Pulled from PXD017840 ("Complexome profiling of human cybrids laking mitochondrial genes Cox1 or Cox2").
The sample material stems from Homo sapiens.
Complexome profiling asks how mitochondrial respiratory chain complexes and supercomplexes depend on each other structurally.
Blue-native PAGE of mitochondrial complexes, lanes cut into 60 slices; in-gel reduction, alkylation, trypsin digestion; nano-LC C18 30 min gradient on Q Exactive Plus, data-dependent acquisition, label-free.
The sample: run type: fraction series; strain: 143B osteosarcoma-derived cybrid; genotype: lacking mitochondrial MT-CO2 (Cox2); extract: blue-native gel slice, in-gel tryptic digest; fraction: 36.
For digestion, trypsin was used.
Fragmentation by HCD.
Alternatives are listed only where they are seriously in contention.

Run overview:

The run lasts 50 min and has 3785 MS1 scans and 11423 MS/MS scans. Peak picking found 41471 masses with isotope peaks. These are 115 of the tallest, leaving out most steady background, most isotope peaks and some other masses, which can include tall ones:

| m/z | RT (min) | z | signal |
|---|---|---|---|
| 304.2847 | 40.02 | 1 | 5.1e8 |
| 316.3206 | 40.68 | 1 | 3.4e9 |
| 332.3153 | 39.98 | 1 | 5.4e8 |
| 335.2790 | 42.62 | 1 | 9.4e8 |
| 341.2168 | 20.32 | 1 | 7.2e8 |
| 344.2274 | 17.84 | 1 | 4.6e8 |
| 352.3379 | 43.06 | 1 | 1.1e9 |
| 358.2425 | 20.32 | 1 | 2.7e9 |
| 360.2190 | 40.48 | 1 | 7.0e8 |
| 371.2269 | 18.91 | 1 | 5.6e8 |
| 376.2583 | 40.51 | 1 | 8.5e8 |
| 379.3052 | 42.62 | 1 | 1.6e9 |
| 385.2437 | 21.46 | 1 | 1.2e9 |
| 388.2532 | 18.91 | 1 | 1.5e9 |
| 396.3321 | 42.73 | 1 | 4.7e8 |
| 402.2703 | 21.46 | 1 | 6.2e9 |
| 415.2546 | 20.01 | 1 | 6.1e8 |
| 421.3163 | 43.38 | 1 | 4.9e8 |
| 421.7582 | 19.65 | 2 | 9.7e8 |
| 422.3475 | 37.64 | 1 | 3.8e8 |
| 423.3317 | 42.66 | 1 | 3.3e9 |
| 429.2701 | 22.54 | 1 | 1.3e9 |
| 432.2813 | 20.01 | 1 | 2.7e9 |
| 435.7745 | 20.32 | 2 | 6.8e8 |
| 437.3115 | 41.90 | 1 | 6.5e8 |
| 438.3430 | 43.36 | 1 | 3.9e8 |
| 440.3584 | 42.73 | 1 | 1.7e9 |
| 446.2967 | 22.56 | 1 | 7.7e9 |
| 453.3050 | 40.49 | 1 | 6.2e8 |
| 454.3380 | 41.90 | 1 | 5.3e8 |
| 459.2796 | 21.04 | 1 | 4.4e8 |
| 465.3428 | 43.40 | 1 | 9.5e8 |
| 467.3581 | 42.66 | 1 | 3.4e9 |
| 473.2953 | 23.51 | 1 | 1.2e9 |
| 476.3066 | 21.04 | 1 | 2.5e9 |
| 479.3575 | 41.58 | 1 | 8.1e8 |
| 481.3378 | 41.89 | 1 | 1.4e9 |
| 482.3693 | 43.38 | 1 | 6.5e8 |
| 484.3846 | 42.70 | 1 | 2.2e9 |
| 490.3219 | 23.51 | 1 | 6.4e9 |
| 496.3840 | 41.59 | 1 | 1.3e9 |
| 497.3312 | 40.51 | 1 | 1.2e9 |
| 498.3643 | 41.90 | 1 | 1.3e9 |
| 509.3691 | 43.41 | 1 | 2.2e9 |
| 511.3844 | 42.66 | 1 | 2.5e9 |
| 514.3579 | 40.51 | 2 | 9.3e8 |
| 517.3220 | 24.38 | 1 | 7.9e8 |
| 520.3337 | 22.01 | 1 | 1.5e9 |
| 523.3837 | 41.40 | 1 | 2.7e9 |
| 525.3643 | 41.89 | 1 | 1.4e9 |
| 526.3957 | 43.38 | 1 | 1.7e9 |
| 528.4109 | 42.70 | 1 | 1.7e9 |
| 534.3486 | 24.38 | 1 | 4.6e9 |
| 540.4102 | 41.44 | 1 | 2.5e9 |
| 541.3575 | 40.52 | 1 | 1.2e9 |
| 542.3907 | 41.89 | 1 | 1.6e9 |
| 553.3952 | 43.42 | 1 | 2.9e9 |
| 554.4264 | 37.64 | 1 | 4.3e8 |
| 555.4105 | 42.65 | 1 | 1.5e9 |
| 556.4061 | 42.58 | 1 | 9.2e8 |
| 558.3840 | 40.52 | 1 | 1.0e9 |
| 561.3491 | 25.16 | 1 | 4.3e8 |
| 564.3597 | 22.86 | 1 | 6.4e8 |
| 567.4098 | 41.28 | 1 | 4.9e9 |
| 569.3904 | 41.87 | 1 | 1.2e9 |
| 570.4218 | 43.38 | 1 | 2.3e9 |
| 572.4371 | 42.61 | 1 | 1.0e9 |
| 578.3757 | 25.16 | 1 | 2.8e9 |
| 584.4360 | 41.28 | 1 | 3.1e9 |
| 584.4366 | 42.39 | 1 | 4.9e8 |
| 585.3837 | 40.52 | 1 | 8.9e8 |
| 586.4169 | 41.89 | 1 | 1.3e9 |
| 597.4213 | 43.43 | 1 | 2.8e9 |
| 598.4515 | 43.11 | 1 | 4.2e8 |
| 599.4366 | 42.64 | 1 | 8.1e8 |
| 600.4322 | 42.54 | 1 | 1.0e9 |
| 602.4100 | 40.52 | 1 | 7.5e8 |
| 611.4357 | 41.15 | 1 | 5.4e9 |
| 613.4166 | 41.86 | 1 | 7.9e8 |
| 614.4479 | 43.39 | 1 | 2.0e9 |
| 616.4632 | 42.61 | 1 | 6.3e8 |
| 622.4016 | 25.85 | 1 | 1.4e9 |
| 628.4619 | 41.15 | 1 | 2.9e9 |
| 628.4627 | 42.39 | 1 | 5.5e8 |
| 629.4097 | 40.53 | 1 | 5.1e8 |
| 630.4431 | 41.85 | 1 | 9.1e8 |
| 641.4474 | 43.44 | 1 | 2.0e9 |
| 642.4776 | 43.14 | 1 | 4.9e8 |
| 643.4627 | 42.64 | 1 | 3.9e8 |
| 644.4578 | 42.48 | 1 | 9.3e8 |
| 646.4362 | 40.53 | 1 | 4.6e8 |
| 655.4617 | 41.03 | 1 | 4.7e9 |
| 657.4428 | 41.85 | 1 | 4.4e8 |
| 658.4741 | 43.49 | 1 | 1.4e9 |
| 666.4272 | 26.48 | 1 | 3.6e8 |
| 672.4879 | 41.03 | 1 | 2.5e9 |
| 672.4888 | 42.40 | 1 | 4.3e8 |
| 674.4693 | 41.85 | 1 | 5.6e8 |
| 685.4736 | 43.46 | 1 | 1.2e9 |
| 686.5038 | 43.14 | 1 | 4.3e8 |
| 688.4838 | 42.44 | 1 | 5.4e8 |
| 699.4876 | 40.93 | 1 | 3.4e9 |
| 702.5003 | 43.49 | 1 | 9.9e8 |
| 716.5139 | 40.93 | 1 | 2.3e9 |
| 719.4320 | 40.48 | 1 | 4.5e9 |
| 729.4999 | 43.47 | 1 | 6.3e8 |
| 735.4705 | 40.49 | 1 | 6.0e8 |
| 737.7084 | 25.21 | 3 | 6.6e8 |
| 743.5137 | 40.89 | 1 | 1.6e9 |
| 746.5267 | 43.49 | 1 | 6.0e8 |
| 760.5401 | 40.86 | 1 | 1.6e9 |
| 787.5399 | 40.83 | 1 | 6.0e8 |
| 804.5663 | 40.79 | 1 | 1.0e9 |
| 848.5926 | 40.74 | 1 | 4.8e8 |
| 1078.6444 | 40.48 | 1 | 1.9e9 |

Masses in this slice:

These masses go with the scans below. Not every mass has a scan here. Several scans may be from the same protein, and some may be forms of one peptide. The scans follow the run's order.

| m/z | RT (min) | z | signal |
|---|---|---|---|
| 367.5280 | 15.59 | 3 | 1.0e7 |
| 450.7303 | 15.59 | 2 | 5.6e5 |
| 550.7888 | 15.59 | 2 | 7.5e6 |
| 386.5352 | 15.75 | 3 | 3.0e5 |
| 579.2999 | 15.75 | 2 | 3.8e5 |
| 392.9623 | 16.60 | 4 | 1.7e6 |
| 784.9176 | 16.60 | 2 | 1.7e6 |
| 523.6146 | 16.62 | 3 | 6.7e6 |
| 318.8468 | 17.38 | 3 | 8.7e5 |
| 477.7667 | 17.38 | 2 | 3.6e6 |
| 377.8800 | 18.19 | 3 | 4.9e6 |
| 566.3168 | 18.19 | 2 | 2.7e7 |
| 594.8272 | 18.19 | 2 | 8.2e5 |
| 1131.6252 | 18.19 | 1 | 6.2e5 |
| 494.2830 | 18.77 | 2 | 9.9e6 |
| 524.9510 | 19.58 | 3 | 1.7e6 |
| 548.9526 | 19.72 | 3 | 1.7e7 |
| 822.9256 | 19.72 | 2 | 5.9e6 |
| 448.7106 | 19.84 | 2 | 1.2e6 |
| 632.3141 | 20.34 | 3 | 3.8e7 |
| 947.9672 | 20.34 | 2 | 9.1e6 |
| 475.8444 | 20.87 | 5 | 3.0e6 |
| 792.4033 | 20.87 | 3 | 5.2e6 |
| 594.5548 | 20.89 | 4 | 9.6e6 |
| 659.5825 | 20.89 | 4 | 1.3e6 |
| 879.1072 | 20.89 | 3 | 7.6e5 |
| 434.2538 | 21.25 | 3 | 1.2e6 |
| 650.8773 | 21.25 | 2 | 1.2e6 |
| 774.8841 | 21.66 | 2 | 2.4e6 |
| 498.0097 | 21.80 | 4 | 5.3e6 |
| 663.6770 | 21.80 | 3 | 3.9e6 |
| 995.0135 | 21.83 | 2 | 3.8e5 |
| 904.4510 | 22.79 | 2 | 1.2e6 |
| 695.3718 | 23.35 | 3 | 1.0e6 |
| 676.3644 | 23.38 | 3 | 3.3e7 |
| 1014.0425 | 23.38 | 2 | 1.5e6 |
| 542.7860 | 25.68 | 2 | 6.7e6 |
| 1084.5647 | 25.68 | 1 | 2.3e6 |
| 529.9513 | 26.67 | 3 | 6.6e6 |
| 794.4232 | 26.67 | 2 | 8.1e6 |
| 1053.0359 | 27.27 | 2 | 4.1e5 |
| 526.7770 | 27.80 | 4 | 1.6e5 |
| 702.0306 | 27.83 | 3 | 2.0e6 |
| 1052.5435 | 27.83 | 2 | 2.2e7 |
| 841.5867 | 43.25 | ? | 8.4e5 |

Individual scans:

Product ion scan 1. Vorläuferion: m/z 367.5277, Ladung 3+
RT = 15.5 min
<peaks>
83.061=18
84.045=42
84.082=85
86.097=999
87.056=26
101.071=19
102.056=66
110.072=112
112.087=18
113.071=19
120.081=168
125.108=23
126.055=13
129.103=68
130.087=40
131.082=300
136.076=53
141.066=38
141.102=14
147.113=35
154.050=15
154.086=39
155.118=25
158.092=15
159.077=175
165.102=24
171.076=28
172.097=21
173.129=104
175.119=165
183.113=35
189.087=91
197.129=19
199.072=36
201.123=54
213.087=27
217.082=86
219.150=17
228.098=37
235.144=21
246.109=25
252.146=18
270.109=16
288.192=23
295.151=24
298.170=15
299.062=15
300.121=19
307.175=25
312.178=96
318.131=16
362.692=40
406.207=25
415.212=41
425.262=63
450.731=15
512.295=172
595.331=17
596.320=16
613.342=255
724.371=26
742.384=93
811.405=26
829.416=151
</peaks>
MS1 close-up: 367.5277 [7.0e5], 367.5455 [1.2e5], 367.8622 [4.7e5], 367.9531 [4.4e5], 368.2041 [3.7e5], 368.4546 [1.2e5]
ID: LSASETSLHR [99%]
Protein: Early endosome antigen 1 (EEA1, Q15075)
Peak assignments: imm(E-H2O) (84.045); imm(L/I) (86.097); imm(E) (102.056); imm(H) (110.072); imm(R-NH3) (112.087); int. SA-CO (131.082); int. SA-H2O (141.066); y1-NH3 (158.092); int. SA (159.077); int. TS-H2O (171.076); a2 (173.129); y1 (175.119); b2-H2O (183.113); int. TS (189.087); int. SE-H2O (199.072); b2 (201.123); int. SE (217.082); int. SAS-H2O (228.098); int. SAS (246.109); y2-NH3 (295.151); y5-H2O++ (298.170); int. SET-H2O (300.121); y5++ (307.175); y2 (312.178); int. SET (318.131); y6-H2O++ (362.692); y7-H2O++ (406.207); y7++ (415.212); y3 (425.262); y8++ (450.731); y4 (512.295); y5-H2O (595.331); y5-NH3 (596.320); y5 (613.342); y6-H2O (724.371); y6 (742.384); y7-H2O (811.405); y7 (829.416)

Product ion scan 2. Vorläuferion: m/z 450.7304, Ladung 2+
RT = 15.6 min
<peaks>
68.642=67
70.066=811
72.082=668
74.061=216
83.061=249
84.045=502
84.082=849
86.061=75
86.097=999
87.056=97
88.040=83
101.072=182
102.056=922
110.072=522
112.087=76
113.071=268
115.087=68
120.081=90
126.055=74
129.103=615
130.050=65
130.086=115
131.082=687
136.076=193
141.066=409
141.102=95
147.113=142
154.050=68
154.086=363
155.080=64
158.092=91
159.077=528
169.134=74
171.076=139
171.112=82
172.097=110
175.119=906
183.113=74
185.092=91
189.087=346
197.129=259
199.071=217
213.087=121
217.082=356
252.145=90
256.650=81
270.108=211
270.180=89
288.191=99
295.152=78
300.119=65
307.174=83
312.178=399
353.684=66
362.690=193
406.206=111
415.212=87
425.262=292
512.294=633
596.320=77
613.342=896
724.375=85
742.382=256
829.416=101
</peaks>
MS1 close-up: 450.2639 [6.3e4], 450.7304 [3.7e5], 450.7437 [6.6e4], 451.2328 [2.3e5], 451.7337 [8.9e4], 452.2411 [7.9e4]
Compared with scan 1, the neutral mass is about 200.12 Da lighter. The two peak together, so the shorter may have broken off the longer in the ion source. Shared peaks include scan 1's y2, y3, y4, y5, y5++, y6, y7 and y7++.
ID: ASETSLHR [99%]
Protein: Early endosome antigen 1 (EEA1, Q15075)
Peak assignments: imm(T) (74.061); imm(E-H2O) (84.045); imm(L/I) (86.097); imm(E) (102.056); imm(H) (110.072); imm(R-NH3) (112.087); a2 (131.082); b2-H2O (141.066); y1-NH3 (158.092); b2 (159.077); int. TS-H2O (171.076); y1 (175.119); int. TS (189.087); int. SE-H2O (199.071); int. SE (217.082); y4++ (256.650); b3-H2O (270.108); y2-NH3 (295.152); y5++ (307.174); y2 (312.178); y6-H2O++ (362.690); y7-H2O++ (406.206); y7++ (415.212); y3 (425.262); y4 (512.294); y5-NH3 (596.320); y5 (613.342); y6-H2O (724.375); y6 (742.382); y7 (829.416)

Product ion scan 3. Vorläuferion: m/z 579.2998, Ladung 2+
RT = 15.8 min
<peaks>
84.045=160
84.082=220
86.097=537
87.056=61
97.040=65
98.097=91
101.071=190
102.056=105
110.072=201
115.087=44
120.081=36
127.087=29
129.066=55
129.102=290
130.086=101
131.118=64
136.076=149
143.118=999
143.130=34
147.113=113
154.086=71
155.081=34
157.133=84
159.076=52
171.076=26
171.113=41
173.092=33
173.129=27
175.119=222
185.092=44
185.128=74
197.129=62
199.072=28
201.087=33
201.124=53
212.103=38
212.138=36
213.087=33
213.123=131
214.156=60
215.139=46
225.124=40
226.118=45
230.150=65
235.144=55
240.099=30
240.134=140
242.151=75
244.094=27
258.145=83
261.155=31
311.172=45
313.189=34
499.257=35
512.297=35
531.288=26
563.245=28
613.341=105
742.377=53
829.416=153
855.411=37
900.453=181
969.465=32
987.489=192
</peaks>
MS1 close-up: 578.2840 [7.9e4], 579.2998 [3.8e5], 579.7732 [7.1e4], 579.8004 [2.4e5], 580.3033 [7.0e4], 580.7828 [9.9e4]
Against scan 1, this peptide measures about 57.02 Da heavier. Recurring here: scan 1's y1, y4, y5 and y7. Moved by the same mass: that scan's b2 to 258.145.
ID: (cam)-LSASETSLHR [85%]
Protein: Early endosome antigen 1 (EEA1, Q15075)
Peak assignments: imm(E-H2O) (84.045); imm(L/I) (86.097); imm(E) (102.056); imm(H) (110.072); a1 (143.118); int. SA (159.076); b1 (171.113); int. SL-CO (173.129); y1 (175.119); int. SL (201.124); a2 (230.150); b2-H2O (240.134); b2 (258.145); b3-H2O (311.172); y4 (512.297); y5 (613.341); y7 (829.416); y8 (900.453); y9 (987.489)

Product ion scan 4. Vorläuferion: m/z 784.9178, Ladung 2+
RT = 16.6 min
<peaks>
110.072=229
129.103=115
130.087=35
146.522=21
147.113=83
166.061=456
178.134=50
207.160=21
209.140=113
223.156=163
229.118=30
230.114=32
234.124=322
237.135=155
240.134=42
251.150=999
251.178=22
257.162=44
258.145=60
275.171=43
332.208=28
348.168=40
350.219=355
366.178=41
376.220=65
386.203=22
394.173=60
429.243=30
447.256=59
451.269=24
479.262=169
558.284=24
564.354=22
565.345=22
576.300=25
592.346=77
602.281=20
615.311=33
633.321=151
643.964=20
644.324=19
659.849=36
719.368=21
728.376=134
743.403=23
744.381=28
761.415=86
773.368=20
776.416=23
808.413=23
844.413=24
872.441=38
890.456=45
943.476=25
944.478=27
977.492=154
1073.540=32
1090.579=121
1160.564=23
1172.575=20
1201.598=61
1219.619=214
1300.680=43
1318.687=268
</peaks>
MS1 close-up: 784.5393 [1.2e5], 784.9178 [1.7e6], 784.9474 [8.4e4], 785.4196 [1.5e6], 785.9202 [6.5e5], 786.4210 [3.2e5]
ID: IHVELSEKGEATQK [99%]
Protein: Early endosome antigen 1 (EEA1, Q15075)
Peak assignments: imm(H) (110.072); y1-H2O (129.103); y1-NH3 (130.087); y1 (147.113); int. HV-CO (209.140); a2 (223.156); int. VE (229.118); int. TQ (230.114); int. HV (237.135); b2 (251.150); y2-H2O (257.162); y2-NH3 (258.145); y2 (275.171); b3-H2O (332.208); int. HVE-H2O (348.168); b3 (350.219); int. HVE (366.178); y3 (376.220); int. KGEA (386.203); y4-H2O (429.243); y4 (447.256); a4 (451.269); b4 (479.262); y5-H2O (558.284); a5 (564.354); y5 (576.300); b5 (592.346); y6-H2O (615.311); y6 (633.321); y12++ (659.849); y13-H2O++ (719.368); y13++ (728.376); y7-H2O (743.403); y7 (761.415); b7 (808.413); y8-H2O (872.441); y8 (890.456); y9 (977.492); y10-NH3 (1073.540); y10 (1090.579); y11-H2O (1201.598); y11 (1219.619); y12-H2O (1300.680); y12 (1318.687)

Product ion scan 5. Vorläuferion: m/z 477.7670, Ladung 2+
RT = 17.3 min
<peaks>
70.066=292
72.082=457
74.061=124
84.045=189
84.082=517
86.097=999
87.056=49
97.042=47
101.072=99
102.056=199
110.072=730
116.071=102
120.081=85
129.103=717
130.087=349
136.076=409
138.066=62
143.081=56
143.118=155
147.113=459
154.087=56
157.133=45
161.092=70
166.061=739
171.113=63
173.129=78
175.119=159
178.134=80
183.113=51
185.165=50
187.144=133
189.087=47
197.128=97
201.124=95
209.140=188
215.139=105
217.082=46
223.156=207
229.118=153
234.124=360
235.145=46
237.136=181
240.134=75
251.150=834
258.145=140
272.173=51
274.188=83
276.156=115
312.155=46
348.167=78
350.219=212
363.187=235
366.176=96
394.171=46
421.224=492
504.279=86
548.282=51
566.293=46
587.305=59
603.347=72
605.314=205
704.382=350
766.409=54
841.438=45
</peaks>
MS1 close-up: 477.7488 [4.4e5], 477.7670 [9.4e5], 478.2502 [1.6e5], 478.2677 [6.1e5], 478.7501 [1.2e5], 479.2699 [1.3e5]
Relative to scan 4, the neutral mass is about 614.30 Da lighter. The peaks in common include that scan's b2, b3 and y1. Shifted by that mass, divided by the ion's charge: scan 4's y8 to 276.156 (y2 here), y9 to 363.187 (y3 here), y11 to 605.314 (y5 here), y12 to 704.382 (y6 here), y13++ to 421.224 (y7++ here).
ID: IHVELSEK [99%]
Protein: Early endosome antigen 1 (EEA1, Q15075)
Peak assignments: imm(V) (72.082); imm(E-H2O) (84.045); imm(K-NH3) (84.082); imm(L/I) (86.097); imm(E) (102.056); imm(H) (110.072); y1-H2O (129.103); y1-NH3 (130.087); y1 (147.113); int. LS-CO (173.129); int. LS-H2O (183.113); int. SE-CO (189.087); int. LS (201.124); int. HV-CO (209.140); int. SE (217.082); a2 (223.156); int. VE (229.118); int. HV (237.136); b4++ (240.134); b2 (251.150); y2-H2O (258.145); y2 (276.156); int. HVE-H2O (348.167); b3 (350.219); y3 (363.187); int. HVE (366.176); y7++ (421.224); y5-H2O (587.305); y5 (605.314); y6 (704.382); y7 (841.438)

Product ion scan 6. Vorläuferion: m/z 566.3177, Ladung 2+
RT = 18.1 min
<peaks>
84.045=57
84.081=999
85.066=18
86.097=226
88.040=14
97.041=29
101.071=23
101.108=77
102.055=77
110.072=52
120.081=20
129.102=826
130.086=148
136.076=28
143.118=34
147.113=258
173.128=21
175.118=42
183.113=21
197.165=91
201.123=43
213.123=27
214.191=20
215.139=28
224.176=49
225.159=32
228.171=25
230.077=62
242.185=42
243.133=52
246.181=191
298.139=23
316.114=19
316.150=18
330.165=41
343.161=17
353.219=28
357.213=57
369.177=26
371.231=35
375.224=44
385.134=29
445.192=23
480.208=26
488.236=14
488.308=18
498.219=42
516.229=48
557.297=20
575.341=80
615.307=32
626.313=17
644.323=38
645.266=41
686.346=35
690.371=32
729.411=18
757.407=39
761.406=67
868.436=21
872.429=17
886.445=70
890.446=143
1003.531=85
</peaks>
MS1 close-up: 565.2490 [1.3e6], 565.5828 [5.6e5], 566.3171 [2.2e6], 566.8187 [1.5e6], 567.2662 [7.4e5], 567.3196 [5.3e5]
ID: KLEADSLEVK [99%]
Protein: Early endosome antigen 1 (EEA1, Q15075)
Peak assignments: imm(E-H2O) (84.045); imm(K-NH3) (84.081); imm(L/I) (86.097); imm(D) (88.040); a1 (101.108); imm(E) (102.055); y1-H2O (129.102); y1-NH3 (130.086); y1 (147.113); a2 (214.191); b2-H2O (224.176); b2-NH3 (225.159); y2-H2O (228.171); b2 (242.185); y2 (246.181); int. DSL-H2O (298.139); int. EAD (316.114); int. DSL (316.150); int. SLE (330.165); b3-H2O (353.219); y3-H2O (357.213); b3 (371.231); y3 (375.224); int. DSLE (445.192); y4 (488.308); b5 (557.297); y5 (575.341); b6-H2O (626.313); b6 (644.323); y6 (690.371); a7 (729.411); b7 (757.407); y7 (761.406); b8-H2O (868.436); y8-H2O (872.429); b8 (886.445); y8 (890.446); y9 (1003.531)

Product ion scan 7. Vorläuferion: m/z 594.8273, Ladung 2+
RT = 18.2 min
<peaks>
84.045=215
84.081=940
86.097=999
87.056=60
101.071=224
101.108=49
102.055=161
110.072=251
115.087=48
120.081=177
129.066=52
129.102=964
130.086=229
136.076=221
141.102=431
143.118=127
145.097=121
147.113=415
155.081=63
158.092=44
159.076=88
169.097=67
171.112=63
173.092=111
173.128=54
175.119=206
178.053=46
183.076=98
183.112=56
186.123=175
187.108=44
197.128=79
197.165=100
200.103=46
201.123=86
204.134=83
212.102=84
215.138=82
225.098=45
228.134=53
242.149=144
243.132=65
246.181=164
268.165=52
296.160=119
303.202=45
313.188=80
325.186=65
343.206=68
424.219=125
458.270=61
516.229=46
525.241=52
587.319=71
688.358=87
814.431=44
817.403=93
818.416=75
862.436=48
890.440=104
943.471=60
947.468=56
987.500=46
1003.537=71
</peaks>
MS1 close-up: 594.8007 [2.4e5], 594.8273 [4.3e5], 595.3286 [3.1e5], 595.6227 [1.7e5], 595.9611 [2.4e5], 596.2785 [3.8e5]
Relative to scan 6, the neutral mass is about 57.02 Da heavier. Shared peaks include scan 6's y1, y2, y8 and y9. Shifted by that mass: that scan's b7 to 814.431, b8 to 943.471.
ID: K(cam)LEADSLEVK [50%]; alternatively (cam)-KLEADSLEVK [20%]
The fragments leave the site open.
Protein: Early endosome antigen 1 (EEA1, Q15075), if the peptide is right
Peak assignments for the leading candidate: imm(E-H2O) (84.045); imm(K-NH3) (84.081); imm(L/I) (86.097); imm(K) (101.108); imm(E) (102.055); y1-H2O (129.102); y1-NH3 (130.086); y1 (147.113); y2 (246.181); b7 (814.431); y8 (890.440); b8 (943.471); y9 (1003.537)

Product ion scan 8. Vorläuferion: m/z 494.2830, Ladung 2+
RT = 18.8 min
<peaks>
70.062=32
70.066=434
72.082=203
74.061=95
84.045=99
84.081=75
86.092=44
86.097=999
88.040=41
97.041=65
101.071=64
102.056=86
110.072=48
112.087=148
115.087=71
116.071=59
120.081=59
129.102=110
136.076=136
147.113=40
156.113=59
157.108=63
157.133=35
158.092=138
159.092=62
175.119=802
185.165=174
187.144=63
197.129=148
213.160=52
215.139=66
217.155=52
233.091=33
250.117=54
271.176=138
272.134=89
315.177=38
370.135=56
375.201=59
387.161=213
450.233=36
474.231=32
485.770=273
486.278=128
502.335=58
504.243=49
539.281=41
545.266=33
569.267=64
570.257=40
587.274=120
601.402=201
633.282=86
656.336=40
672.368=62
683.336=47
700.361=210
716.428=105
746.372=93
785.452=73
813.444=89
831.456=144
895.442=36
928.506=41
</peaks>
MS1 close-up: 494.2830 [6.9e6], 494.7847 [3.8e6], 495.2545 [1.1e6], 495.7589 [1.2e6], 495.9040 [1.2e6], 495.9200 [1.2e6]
ID: RDDVTLLR [99%]
Protein: Early endosome antigen 1 (EEA1, Q15075)
Peak assignments: imm(V) (72.082); imm(T) (74.061); imm(L/I) (86.097); imm(D) (88.040); imm(R-NH3) (112.087); y1-H2O (157.108); y1-NH3 (158.092); y1 (175.119); int. TL-CO (187.144); int. TL-H2O (197.129); int. TL (215.139); y2-NH3 (271.176); b2 (272.134); b3-NH3 (370.135); b3 (387.161); precursor-NH3++ (485.770); y4 (502.335); b5-H2O (569.267); b5-NH3 (570.257); b5 (587.274); y5 (601.402); a6 (672.368); b6-NH3 (683.336); b6 (700.361); y6 (716.428); a7 (785.452); b7 (813.444); y7 (831.456)

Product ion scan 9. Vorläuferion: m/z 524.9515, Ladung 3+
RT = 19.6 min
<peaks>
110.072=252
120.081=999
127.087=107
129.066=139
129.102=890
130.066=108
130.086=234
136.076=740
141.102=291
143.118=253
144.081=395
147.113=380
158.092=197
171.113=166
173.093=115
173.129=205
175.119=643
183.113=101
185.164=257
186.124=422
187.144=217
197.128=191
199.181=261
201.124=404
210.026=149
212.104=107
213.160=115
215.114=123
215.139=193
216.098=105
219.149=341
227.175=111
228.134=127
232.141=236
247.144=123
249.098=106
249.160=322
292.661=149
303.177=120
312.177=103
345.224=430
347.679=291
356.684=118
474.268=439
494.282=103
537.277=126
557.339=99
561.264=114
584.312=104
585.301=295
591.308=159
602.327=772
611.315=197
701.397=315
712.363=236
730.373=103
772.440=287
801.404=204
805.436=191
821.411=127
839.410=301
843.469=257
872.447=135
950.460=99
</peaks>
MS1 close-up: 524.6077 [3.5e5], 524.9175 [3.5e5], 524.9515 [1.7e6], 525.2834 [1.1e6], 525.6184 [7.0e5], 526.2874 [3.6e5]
ID: KLD(cam)NTTAAVQELGR [30%]; alternatively (cam)-KLDNTTAAVQELGR [25%]; alternatively K(cam)LDNTTAAVQELGR [15%]
The fragments leave the site open.
Protein: Early endosome antigen 1 (EEA1, Q15075), if the peptide is right
Peak assignments for the leading candidate: y1-NH3 (158.092); y1 (175.119); y2-NH3 (215.114); y2 (232.141); y5-H2O++ (292.661); y3 (345.224); b6-H2O++ (356.684); y4 (474.268); y5-H2O (584.312); y5-NH3 (585.301); y5 (602.327); b5-H2O (611.315); y6 (701.397); b6-H2O (712.363); b6 (730.373); b7 (801.404); y8 (843.469); b8 (872.447)

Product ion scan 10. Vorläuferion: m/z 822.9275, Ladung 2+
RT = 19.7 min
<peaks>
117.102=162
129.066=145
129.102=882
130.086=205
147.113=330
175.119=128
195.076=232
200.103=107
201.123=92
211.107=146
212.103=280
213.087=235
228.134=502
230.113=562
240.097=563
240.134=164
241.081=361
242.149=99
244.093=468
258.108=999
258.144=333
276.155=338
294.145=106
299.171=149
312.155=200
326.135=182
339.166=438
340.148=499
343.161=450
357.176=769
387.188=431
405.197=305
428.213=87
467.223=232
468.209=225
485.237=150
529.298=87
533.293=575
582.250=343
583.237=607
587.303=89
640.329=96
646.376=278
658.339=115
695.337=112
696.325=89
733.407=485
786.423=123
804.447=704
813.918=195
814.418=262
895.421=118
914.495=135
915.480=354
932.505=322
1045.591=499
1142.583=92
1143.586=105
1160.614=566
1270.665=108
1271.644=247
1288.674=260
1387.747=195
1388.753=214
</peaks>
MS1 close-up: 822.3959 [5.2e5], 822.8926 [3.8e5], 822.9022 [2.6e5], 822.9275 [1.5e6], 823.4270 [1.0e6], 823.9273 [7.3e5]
ID: QEVQDLQASLKEEK [99%]
Protein: Early endosome antigen 1 (EEA1, Q15075)
Peak assignments: y1-H2O (129.102); y1-NH3 (130.086); y1 (147.113); int. QA (200.103); int. SL (201.123); int. VQ (228.134); a2 (230.113); b2-H2O (240.097); b2-NH3 (241.081); int. LQ (242.149); int. QD (244.093); b2 (258.108); y2-H2O (258.144); y2 (276.155); b3-H2O (339.166); b3-NH3 (340.148); int. VQD (343.161); b3 (357.176); y3-H2O (387.188); y3 (405.197); int. DLQA (428.213); b4-H2O (467.223); b4-NH3 (468.209); b4 (485.237); y4 (533.293); b5-H2O (582.250); b5-NH3 (583.237); y5 (646.376); b6-H2O (695.337); b6-NH3 (696.325); y6 (733.407); y7 (804.447); precursor-H2O++ (813.918); precursor-NH3++ (814.418); b8-NH3 (895.421); y8-H2O (914.495); y8-NH3 (915.480); y8 (932.505); y9 (1045.591); y10-NH3 (1143.586); y10 (1160.614); y11-H2O (1270.665); y11-NH3 (1271.644); y11 (1288.674); y12 (1387.747); y12 isotope (1388.753)

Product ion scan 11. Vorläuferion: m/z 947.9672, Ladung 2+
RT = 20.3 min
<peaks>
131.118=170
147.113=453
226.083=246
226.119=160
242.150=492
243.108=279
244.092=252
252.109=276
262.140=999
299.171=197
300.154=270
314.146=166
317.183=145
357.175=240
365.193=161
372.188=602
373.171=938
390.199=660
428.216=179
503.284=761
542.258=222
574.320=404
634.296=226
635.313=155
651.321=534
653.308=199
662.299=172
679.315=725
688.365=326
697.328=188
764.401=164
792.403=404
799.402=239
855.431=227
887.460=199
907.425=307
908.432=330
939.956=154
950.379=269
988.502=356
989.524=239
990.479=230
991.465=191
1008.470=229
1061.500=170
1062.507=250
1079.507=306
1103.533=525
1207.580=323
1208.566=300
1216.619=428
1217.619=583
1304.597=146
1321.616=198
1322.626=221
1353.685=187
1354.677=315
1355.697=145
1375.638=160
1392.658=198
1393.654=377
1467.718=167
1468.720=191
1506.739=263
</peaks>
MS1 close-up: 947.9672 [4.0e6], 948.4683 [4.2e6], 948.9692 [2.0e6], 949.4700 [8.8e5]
ID: ADLQNHLDTAQNALQDK [99%]
Protein: Early endosome antigen 1 (EEA1, Q15075)
Peak assignments: y1 (147.113); int. LQ (242.150); int. QN (243.108); int. QD (244.092); int. NH (252.109); y2 (262.140); int. NAL (299.171); b3 (300.154); int. AQN (314.146); int. DLQ (357.175); int. NHL (365.193); y3-H2O (372.188); y3-NH3 (373.171); y3 (390.199); b4 (428.216); y4 (503.284); b5 (542.258); y5 (574.320); a6 (651.321); b6-NH3 (662.299); b6 (679.315); y6 (688.365); a7 (764.401); b7 (792.403); y7-NH3 (799.402); y8 (887.460); b8 (907.425); b8 isotope (908.432); y9 (988.502); b9 (1008.470); b10-H2O (1061.500); b10 (1079.507); y10 (1103.533); b11 (1207.580); y11 (1216.619); y11 isotope (1217.619); b12-NH3 (1304.597); b12 (1321.616); b12 isotope (1322.626); y12 (1353.685); b13-NH3 (1375.638); b13 (1392.658); y13 (1467.718); y13 isotope (1468.720)

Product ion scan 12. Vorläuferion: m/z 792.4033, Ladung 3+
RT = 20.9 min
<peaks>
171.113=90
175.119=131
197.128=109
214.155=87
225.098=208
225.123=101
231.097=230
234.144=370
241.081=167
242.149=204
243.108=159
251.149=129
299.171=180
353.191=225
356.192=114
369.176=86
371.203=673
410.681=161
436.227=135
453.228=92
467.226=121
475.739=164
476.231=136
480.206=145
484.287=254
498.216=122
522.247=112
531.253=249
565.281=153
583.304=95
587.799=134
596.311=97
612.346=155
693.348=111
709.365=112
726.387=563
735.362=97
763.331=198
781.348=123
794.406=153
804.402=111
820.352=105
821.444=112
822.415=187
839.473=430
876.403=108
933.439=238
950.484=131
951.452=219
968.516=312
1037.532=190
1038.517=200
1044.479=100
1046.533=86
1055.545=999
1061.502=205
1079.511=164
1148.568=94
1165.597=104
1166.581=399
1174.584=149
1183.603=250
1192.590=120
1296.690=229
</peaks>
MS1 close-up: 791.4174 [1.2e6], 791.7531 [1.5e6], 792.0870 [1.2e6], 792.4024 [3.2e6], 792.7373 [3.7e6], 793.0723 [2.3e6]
ID: EEKEQHGLQLQSEINQLHSK [99%]
Protein: Early endosome antigen 1 (EEA1, Q15075)
Peak assignments: int. GL (171.113); int. LQ-CO (214.155); int. HS (225.098); a2 (231.097); y2 (234.144); b2-H2O (241.081); int. LQ (242.149); int. NQ (243.108); int. LH (251.149); int. GLQ (299.171); y3-H2O (353.191); int. INQ (356.192); b3-H2O (369.176); y3 (371.203); b7-H2O++ (410.681); int. QHGL (436.227); b8-H2O++ (467.226); b8++ (476.231); y4 (484.287); b4-H2O (498.216); b9-H2O++ (531.253); y10-H2O++ (583.304); b10-H2O++ (587.799); y5 (612.346); y6-NH3 (709.365); y6 (726.387); b6-H2O (763.331); b6 (781.348); b7-H2O (820.352); y7 (839.473); b8-H2O (933.439); b8 (951.452); y8 (968.516); y9-H2O (1037.532); y9-NH3 (1038.517); y9 (1055.545); b9-H2O (1061.502); b9 (1079.511); y10-H2O (1165.597); y10-NH3 (1166.581); b10-H2O (1174.584); y10 (1183.603); b10 (1192.590); y11 (1296.690)

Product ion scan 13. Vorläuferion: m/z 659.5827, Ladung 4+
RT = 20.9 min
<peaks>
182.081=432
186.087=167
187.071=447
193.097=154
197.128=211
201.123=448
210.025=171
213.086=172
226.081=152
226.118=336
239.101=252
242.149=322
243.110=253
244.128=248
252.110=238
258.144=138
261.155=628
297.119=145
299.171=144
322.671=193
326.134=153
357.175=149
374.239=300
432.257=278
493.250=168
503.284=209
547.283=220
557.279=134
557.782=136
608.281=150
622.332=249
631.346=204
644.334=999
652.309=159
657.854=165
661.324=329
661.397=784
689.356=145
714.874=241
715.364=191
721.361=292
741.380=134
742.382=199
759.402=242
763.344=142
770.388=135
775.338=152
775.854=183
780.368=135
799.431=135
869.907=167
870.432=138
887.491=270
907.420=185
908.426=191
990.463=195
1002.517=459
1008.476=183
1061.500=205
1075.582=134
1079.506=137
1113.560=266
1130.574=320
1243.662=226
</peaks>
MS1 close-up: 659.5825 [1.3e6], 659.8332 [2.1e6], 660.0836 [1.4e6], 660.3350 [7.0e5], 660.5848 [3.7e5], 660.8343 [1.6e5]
Against scan 11, the neutral mass is about 740.38 Da heavier. Shared peaks include that scan's b8, b9 and b10. Moved by the same mass: scan 11's y1 to 887.491 (y7 here), y2 to 1002.517 (y8 here), y3 to 1130.574 (y9 here), y4 to 1243.662 (y10 here).
ID: ADLQNHLDTAQNALQDKQQELNK [99%]
Protein: Early endosome antigen 1 (EEA1, Q15075)
Peak assignments: int. NA (186.087); b2 (187.071); int. LQ (242.149); int. QN (243.110); y2-NH3 (244.128); int. NH (252.110); y2 (261.155); int. NAL (299.171); int. DLQ (357.175); y3 (374.239); y8-NH3++ (493.250); y4 (503.284); y9-NH3++ (557.279); y9-NH3++ isotope (557.782); y10++ (622.332); y5 (631.346); b12-H2O++ (652.309); y11++ (657.854); y12++ (714.874); y6-H2O (741.380); y6 (759.402); y13-NH3++ (770.388); y7 (887.491); b8 (907.420); b8 isotope (908.426); b9-H2O (990.463); y8 (1002.517); b9 (1008.476); b10-H2O (1061.500); b10 (1079.506); y9-NH3 (1113.560); y9 (1130.574); y10 (1243.662)

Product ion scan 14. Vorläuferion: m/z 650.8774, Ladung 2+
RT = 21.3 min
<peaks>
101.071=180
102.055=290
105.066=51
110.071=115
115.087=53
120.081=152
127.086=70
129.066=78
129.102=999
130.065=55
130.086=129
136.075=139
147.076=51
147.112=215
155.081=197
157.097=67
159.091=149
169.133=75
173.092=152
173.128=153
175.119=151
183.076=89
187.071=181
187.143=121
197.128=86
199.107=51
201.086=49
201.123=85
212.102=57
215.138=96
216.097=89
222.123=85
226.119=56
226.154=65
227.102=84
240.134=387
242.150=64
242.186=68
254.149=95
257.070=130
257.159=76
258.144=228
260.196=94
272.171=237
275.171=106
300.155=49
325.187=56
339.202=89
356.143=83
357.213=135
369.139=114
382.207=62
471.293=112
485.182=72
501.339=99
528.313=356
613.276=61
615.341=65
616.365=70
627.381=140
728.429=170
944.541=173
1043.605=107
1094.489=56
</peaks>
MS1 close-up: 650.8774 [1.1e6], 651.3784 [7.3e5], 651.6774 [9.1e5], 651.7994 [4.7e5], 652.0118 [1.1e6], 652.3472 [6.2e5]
ID: EKVSQLDIQIK [99%]
Protein: Early endosome antigen 1 (EEA1, Q15075)
Peak assignments: imm(Q) (101.071); a1 (102.055); y1-H2O (129.102); y1-NH3 (130.086); y1 (147.112); b2-H2O (240.134); y2-H2O (242.186); b2 (258.144); y2 (260.196); b3-H2O (339.202); b3 (357.213); y4 (501.339); y5 (616.365); y8 (944.541); y9 (1043.605)
Probably mixed in: EAGELKPEEEITVGPVQK [z=3] - b2 (201.086); y2 (275.171); y4 (471.293); y5 (528.313); y6 (627.381); y7 (728.429)

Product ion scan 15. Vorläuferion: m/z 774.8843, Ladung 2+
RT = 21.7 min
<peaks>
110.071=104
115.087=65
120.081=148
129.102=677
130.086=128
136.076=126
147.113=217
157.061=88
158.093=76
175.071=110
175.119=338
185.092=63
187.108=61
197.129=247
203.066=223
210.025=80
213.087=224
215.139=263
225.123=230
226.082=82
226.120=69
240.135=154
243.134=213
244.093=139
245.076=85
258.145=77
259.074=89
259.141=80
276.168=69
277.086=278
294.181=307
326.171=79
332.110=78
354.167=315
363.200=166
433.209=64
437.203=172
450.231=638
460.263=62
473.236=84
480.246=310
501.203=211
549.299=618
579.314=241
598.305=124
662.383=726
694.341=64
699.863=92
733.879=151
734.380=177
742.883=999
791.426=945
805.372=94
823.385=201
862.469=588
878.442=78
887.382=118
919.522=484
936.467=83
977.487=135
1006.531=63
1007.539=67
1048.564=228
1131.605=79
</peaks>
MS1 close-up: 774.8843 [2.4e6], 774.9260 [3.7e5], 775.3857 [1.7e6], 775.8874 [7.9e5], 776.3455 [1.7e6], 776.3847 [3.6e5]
ID: (pyro)-QLEM(ox)EKEIVSSTR [99%]
Protein: Early endosome antigen 1 (EEA1, Q15075)
Peak assignments: int. SS-H2O (157.061); y1-NH3 (158.093); int. SS (175.071); y1 (175.119); int. VS (187.108); a2 (197.129); int. LE-CO (215.139); b2 (225.123); int. EK-H2O (240.135); int. LE (243.134); int. EK (258.145); int. EM(ox)-H2O (259.074); y2-NH3 (259.141); y2 (276.168); int. EM(ox) (277.086); a3 (326.171); b3 (354.167); y3 (363.200); y4-NH3 (433.209); b4-CH4SO (437.203); y4 (450.231); y8++ (460.263); b4 (501.203); y5 (549.299); y10++ (598.305); y6 (662.383); b6-CH4SO (694.341); precursor-CH4SO++ (742.883); y7 (791.426); b7-CH4SO (823.385); b7 (887.382); y8 (919.522); b8-CH4SO (936.467); y9 (1048.564); y10-CH4SO (1131.605)

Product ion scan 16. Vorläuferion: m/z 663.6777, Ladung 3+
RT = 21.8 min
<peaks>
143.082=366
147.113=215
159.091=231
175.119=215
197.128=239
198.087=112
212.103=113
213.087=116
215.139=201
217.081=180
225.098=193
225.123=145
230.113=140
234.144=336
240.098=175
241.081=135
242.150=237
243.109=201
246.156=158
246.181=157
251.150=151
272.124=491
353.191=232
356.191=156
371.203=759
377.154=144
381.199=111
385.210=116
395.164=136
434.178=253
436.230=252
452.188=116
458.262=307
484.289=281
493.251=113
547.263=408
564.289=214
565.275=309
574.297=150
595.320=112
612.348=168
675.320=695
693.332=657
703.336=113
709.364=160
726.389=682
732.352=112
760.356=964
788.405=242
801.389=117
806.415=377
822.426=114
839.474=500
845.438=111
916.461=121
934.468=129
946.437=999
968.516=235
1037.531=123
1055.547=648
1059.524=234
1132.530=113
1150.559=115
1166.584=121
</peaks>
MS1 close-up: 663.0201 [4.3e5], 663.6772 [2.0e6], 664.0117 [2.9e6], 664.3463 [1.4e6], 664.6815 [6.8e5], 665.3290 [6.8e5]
Relative to scan 12, the neutral mass is about 386.18 Da lighter. Shared peaks include that scan's y2, y3, y4, y5, y6, y7, y8 and y9. Shifted by that mass: that scan's b6 to 395.164 (b3 here), b8 to 565.275 (b5 here), b9 to 693.332 (b6 here), b10 to 806.415 (b7 here).
ID: EQHGLQLQSEINQLHSK [99%]
Protein: Early endosome antigen 1 (EEA1, Q15075)
Peak assignments: y1 (147.113); b3++ (198.087); int. SE (217.081); int. HS (225.098); a2 (230.113); y2 (234.144); b2-H2O (240.098); b2-NH3 (241.081); int. LQ (242.150); int. NQ (243.109); int. LH (251.150); y3-H2O (353.191); int. INQ (356.191); y3 (371.203); b3-H2O (377.154); b3 (395.164); b4-H2O (434.178); int. QHGL (436.230); b4 (452.188); y4 (484.289); int. NQLH (493.251); b5-H2O (547.263); b5 (565.275); y5-NH3 (595.320); y5 (612.348); b6-H2O (675.320); b6 (693.332); y6-NH3 (709.364); y6 (726.389); b7-H2O (788.405); b7 (806.415); y7 (839.474); b8-H2O (916.461); b8 (934.468); y8 (968.516); y9-H2O (1037.531); y9 (1055.547); b10-H2O (1132.530); y10-NH3 (1166.584)

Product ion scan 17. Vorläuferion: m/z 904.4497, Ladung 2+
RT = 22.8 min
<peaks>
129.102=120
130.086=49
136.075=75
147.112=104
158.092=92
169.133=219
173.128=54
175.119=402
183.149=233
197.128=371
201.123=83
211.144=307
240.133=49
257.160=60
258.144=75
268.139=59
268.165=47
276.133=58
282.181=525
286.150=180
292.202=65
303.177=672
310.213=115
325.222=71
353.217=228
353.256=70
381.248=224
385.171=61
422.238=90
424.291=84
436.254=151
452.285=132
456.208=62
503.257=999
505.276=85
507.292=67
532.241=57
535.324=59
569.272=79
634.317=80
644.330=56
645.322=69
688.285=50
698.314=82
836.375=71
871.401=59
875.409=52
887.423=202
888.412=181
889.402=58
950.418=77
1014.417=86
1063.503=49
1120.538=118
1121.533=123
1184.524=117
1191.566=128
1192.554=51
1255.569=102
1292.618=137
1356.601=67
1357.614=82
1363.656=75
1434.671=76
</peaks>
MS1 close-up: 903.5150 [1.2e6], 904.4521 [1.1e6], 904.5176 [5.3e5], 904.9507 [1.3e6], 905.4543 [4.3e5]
ID: VPLAATAGLNSDEM(ox)FQK [99%]
Protein: Microtubule-actin cross-linking factor 1, isoforms 6/7 (MACF1, O94854)
Peak assignments: y1-H2O (129.102); y1-NH3 (130.086); y1 (147.112); a2 (169.133); b2 (197.128); y2-H2O (257.160); y2-NH3 (258.144); int. PLA (282.181); b3-H2O (292.202); b3 (310.213); int. PLAA (353.217); a4 (353.256); b4 (381.248); y3 (422.238); a5 (424.291); b5 (452.285); y4-CH4SO (505.276); b6-H2O (535.324); y4 (569.272); y5-CH4SO (634.317); y5 (698.314); y7-CH4SO (836.375); y8-CH4SO (950.418); y8 (1014.417); y9-CH4SO (1063.503); y10 (1184.524); y11-CH4SO (1191.566); y11 (1255.569); y12 (1356.601); y12 isotope (1357.614)

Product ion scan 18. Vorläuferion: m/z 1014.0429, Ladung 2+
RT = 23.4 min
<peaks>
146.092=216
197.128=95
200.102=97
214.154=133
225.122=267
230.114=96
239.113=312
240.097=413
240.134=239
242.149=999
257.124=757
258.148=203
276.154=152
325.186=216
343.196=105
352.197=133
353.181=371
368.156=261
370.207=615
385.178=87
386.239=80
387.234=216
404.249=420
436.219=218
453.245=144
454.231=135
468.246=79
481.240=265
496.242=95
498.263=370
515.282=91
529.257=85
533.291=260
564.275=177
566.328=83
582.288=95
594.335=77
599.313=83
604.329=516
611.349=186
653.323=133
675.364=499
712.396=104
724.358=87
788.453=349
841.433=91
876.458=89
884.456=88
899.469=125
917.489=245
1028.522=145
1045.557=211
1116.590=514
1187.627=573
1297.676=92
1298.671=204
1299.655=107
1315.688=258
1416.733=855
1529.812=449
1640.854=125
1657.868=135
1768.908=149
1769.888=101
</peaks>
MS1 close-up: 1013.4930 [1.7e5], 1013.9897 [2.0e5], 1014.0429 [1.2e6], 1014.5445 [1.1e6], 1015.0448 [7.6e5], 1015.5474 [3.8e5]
ID: LQQQLTQAAQELAAEKEK [99%]
Protein: Early endosome antigen 1 (EEA1, Q15075)
Peak assignments: int. QA (200.102); a2 (214.154); b2-NH3 (225.122); int. TQ (230.114); b2 (242.149); int. QQ (257.124); y2-H2O (258.148); y2 (276.154); int. QLT-H2O (325.186); int. QLT (343.196); b3-H2O (352.197); b3-NH3 (353.181); b3 (370.207); y3-H2O (386.239); y3 (404.249); b4-NH3 (481.240); b4 (498.263); y4-H2O (515.282); y4 (533.291); y5 (604.329); b5 (611.349); y6 (675.364); b6 (712.396); y7 (788.453); b16++ (876.458); y16-H2O++ (884.456); y8 (917.489); y9-NH3 (1028.522); y9 (1045.557); y10 (1116.590); y11 (1187.627); y12-H2O (1297.676); y12 (1315.688); y13 (1416.733); y14 (1529.812); y15-NH3 (1640.854); y15 (1657.868); y16-NH3 (1768.908)

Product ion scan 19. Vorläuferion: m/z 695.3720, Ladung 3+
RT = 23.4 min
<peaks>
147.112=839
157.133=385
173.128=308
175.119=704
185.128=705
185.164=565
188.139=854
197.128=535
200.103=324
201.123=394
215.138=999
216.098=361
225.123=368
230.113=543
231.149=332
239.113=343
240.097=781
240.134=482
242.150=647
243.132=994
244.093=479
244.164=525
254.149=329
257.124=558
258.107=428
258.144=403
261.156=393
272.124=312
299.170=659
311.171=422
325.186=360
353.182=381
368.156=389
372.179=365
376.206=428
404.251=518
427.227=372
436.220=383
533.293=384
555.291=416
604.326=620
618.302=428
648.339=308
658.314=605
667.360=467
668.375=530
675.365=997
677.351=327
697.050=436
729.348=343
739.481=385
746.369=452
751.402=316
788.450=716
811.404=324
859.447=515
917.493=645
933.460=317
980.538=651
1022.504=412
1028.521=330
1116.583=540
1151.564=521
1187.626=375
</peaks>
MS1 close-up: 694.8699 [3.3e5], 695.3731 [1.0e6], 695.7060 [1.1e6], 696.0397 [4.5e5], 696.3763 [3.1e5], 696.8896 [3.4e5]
Relative to scan 18, this peptide measures about 57.02 Da heavier. Shared peaks include that scan's y3, y4, y5, y6, y7, y8, y10 and y11. Moved by the same mass: scan 18's b2 to 299.170, b3 to 427.227, b4 to 555.291, b5 to 668.375.
ID: (cam)-LQQQLTQAAQELAAEKEK [75%]
Protein: Early endosome antigen 1 (EEA1, Q15075), if the peptide is right
Peak assignments: y1 (147.112); y2-H2O (258.144); int. AAE (272.124); b2 (299.170); y3 (404.251); b3 (427.227); y4 (533.293); b4 (555.291); y5 (604.326); b5 (668.375); y6 (675.365); b6-H2O (751.402); y7 (788.450); y8 (917.493); y9-NH3 (1028.521); y10 (1116.583); y11 (1187.626)

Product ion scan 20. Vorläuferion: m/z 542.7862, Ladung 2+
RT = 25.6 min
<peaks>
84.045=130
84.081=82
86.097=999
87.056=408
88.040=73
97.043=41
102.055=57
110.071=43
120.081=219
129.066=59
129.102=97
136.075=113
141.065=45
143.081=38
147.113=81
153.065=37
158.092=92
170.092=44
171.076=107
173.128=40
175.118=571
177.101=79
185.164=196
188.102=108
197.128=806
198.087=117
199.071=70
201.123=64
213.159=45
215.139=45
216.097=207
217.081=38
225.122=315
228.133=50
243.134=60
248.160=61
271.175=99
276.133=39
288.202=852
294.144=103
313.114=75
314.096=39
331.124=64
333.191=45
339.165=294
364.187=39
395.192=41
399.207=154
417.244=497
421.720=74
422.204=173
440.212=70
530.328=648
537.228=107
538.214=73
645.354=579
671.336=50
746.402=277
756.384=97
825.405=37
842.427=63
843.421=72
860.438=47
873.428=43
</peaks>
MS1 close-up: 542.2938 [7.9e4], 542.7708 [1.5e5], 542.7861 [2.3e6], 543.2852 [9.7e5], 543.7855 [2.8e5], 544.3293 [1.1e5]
ID: (pyro)-QLNTDLELR [99%]
Protein: Early endosome antigen 1 (EEA1, Q15075)
Peak assignments: a1 (84.045); imm(L/I) (86.097); imm(N) (87.056); imm(D) (88.040); imm(E) (102.055); y1-NH3 (158.092); y1 (175.118); int. NT-CO (188.102); a2 (197.128); int. NT-H2O (198.087); int. TD-H2O (199.071); int. LE-CO (215.139); int. NT (216.097); int. TD (217.081); b2 (225.122); int. LN (228.133); int. LE (243.134); y2-NH3 (271.175); y2 (288.202); int. NTD-H2O (313.114); int. NTD (331.124); b3 (339.165); y3 (417.244); y7-H2O++ (421.720); b4-H2O (422.204); b4 (440.212); y4 (530.328); b5-H2O (537.228); b5-NH3 (538.214); y5 (645.354); y6 (746.402); y7-H2O (842.427); y7-NH3 (843.421); y7 (860.438)

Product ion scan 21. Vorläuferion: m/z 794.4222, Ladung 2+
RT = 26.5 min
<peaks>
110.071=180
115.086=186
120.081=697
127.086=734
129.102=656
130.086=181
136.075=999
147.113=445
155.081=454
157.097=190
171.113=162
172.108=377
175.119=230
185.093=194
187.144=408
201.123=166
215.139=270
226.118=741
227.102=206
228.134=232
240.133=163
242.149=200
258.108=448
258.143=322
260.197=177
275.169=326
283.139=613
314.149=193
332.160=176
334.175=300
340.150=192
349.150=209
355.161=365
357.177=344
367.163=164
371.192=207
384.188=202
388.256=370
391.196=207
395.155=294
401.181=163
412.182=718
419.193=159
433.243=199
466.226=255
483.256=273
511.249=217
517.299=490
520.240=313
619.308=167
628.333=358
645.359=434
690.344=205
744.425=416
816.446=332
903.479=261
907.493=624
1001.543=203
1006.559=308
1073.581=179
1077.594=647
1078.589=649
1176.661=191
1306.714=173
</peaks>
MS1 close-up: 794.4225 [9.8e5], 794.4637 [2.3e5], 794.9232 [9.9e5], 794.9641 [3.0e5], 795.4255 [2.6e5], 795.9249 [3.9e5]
ID: GPQEVAVYVQELQK [99%]
Protein: Early endosome antigen 1 (EEA1, Q15075)
Peak assignments: a2 (127.086); y1-H2O (129.102); y1-NH3 (130.086); imm(Y) (136.075); y1 (147.113); b2 (155.081); int. VA (171.113); int. PQ (226.118); int. VQ (228.134); int. LQ (242.149); int. QE (258.108); y2-NH3 (258.143); y2 (275.169); b3 (283.139); int. AVY (334.175); int. PQE (355.161); int. QEV (357.177); int. QEL (371.192); a4 (384.188); y3 (388.256); int. YVQ (391.196); b4-NH3 (395.155); b4 (412.182); int. VAVY (433.243); a5 (483.256); b5 (511.249); y4 (517.299); int. YVQE (520.240); y5-NH3 (628.333); y5 (645.359); y6 (744.425); y7 (907.493); y8 (1006.559); y9 (1077.594); y9 isotope (1078.589); y10 (1176.661)

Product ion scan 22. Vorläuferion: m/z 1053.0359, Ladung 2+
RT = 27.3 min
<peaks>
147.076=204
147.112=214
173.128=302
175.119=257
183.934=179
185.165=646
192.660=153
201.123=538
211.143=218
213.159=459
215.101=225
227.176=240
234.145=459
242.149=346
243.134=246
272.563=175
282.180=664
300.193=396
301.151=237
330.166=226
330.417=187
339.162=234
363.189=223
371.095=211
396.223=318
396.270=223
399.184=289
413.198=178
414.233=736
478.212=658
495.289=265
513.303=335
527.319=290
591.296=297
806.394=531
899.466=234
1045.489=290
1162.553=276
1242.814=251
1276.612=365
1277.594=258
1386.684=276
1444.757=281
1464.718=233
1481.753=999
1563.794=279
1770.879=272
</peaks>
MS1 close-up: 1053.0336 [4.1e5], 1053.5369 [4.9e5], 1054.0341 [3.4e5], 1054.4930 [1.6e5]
ID: VLSLETSVNELNSQLN(deam)ESK [99%]
Protein: Early endosome antigen 1 (EEA1, Q15075)
Peak assignments: y1 (147.112); a2 (185.165); b2 (213.159); y2 (234.145); b3-H2O (282.180); b3 (300.193); int. SVN (301.151); int. SLE (330.166); y3 (363.189); y4 (478.212); y5 (591.296); y7 (806.394); y10 (1162.553); y11 (1276.612); b13 (1386.684)

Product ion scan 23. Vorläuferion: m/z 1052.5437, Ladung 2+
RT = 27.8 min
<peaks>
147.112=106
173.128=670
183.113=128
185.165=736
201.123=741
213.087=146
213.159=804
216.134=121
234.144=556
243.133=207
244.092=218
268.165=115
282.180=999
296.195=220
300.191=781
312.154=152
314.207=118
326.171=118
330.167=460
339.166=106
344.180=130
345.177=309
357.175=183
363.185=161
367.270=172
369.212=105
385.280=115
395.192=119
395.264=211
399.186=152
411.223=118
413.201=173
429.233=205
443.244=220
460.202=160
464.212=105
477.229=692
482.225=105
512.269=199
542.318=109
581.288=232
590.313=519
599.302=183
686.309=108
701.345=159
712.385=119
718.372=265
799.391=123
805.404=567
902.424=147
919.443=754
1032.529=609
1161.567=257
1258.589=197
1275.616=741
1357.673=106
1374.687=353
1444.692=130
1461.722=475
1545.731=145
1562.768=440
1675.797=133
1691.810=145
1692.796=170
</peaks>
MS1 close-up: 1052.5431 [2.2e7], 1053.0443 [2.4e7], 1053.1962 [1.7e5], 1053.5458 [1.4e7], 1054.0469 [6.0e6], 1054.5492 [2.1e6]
Against scan 22, this peptide measures about 0.98 Da lighter. Shared peaks include scan 22's b2, b3, y1, y2 and y3. Shifted by that mass: that scan's y4 to 477.229, y5 to 590.313, y7 to 805.404, y10 to 1161.567, y11 to 1275.616.
ID: VLSLETSVNELNSQLNESK [99%]
Protein: Early endosome antigen 1 (EEA1, Q15075)
Peak assignments: y1 (147.112); int. LS-CO (173.128); int. LS-H2O (183.113); a2 (185.165); int. LS (201.123); b2 (213.159); y2-H2O (216.134); y2 (234.144); int. LE (243.133); int. NE (244.092); b3-H2O (282.180); int. LSL-H2O (296.195); b3 (300.191); int. SLE-H2O (312.154); int. LSL (314.207); int. LET-H2O (326.171); int. SLE (330.167); int. NEL-H2O (339.166); int. LET (344.180); y3-H2O (345.177); int. NEL (357.175); y3 (363.185); b4-H2O (395.264); y4-NH3 (460.202); y4 (477.229); b5 (542.318); y10++ (581.288); y5 (590.313); y6-NH3 (701.345); b7-H2O (712.385); y6 (718.372); y7 (805.404); y8-NH3 (902.424); y8 (919.443); y9 (1032.529); y10 (1161.567); y11-NH3 (1258.589); y11 (1275.616); y12 (1374.687); y13-NH3 (1444.692); y13 (1461.722); y14-NH3 (1545.731); y14 (1562.768); y15 (1691.810)

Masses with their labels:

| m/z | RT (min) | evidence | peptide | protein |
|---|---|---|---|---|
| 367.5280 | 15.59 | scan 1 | LSASETSLHR | EEA1 |
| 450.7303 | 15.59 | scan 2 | ASETSLHR | EEA1 |
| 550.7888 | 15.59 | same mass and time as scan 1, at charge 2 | LSASETSLHR | EEA1 |
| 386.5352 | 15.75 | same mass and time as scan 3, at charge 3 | (cam)-LSASETSLHR | EEA1 |
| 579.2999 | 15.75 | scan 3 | (cam)-LSASETSLHR | EEA1 |
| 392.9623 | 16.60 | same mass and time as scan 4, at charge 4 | IHVELSEKGEATQK | EEA1 |
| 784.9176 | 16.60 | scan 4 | IHVELSEKGEATQK | EEA1 |
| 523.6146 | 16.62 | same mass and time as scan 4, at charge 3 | IHVELSEKGEATQK | EEA1 |
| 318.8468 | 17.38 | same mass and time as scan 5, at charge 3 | IHVELSEK | EEA1 |
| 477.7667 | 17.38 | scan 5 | IHVELSEK | EEA1 |
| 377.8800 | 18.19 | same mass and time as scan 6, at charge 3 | KLEADSLEVK | EEA1 |
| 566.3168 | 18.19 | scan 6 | KLEADSLEVK | EEA1 |
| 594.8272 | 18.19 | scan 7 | K(cam)LEADSLEVK (uncertain) | EEA1, if the peptide is right |
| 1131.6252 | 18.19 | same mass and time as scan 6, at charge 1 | KLEADSLEVK | EEA1 |
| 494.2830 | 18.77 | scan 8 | RDDVTLLR | EEA1 |
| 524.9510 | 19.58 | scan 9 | KLD(cam)NTTAAVQELGR (only a guess) | EEA1, if the peptide is right |
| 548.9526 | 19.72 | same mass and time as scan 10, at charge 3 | QEVQDLQASLKEEK | EEA1 |
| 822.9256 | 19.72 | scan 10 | QEVQDLQASLKEEK | EEA1 |
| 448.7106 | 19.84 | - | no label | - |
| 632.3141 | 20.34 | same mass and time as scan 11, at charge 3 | ADLQNHLDTAQNALQDK | EEA1 |
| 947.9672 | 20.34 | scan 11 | ADLQNHLDTAQNALQDK | EEA1 |
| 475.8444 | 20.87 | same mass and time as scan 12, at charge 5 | EEKEQHGLQLQSEINQLHSK | EEA1 |
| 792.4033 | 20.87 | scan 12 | EEKEQHGLQLQSEINQLHSK | EEA1 |
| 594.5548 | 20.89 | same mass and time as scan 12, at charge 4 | EEKEQHGLQLQSEINQLHSK | EEA1 |
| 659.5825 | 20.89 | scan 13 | ADLQNHLDTAQNALQDKQQELNK | EEA1 |
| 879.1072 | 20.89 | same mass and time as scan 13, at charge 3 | ADLQNHLDTAQNALQDKQQELNK | EEA1 |
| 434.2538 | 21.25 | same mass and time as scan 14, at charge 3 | EKVSQLDIQIK | EEA1 |
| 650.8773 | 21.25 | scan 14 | EKVSQLDIQIK | EEA1 |
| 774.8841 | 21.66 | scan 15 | (pyro)-QLEM(ox)EKEIVSSTR | EEA1 |
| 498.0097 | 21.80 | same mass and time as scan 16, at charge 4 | EQHGLQLQSEINQLHSK | EEA1 |
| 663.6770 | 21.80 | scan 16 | EQHGLQLQSEINQLHSK | EEA1 |
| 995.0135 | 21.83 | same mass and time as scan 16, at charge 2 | EQHGLQLQSEINQLHSK | EEA1 |
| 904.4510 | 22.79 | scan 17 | VPLAATAGLNSDEM(ox)FQK | MACF1 |
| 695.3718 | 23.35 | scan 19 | (cam)-LQQQLTQAAQELAAEKEK (uncertain) | EEA1, if the peptide is right |
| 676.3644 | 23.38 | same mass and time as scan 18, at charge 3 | LQQQLTQAAQELAAEKEK | EEA1 |
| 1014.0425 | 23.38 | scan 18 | LQQQLTQAAQELAAEKEK | EEA1 |
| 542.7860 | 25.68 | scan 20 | (pyro)-QLNTDLELR | EEA1 |
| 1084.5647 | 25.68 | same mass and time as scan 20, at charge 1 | (pyro)-QLNTDLELR | EEA1 |
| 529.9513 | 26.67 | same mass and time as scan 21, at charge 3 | GPQEVAVYVQELQK | EEA1 |
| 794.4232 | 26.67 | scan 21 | GPQEVAVYVQELQK | EEA1 |
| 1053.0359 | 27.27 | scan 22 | VLSLETSVNELNSQLN(deam)ESK | EEA1 |
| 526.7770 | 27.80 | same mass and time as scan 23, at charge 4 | VLSLETSVNELNSQLNESK | EEA1 |
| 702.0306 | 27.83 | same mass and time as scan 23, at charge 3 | VLSLETSVNELNSQLNESK | EEA1 |
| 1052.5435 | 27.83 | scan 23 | VLSLETSVNELNSQLNESK | EEA1 |
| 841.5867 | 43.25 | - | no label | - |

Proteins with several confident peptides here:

- Scans 1, 2, 3, 4, 5, 6, 8, 10, 11, 12, 13, 14, 15, 16, 18, 20, 21, 22 and 23: 17 peptides of Early endosome antigen 1 (EEA1, Q15075). These scans cover residues 82-103, 279-292, 353-376, 403-422, 616-645, 663-685, 734-743, 758-766, 773-785 and 996-1013 of its 1411 residues. Scans 7, 9 and 19 may belong here too.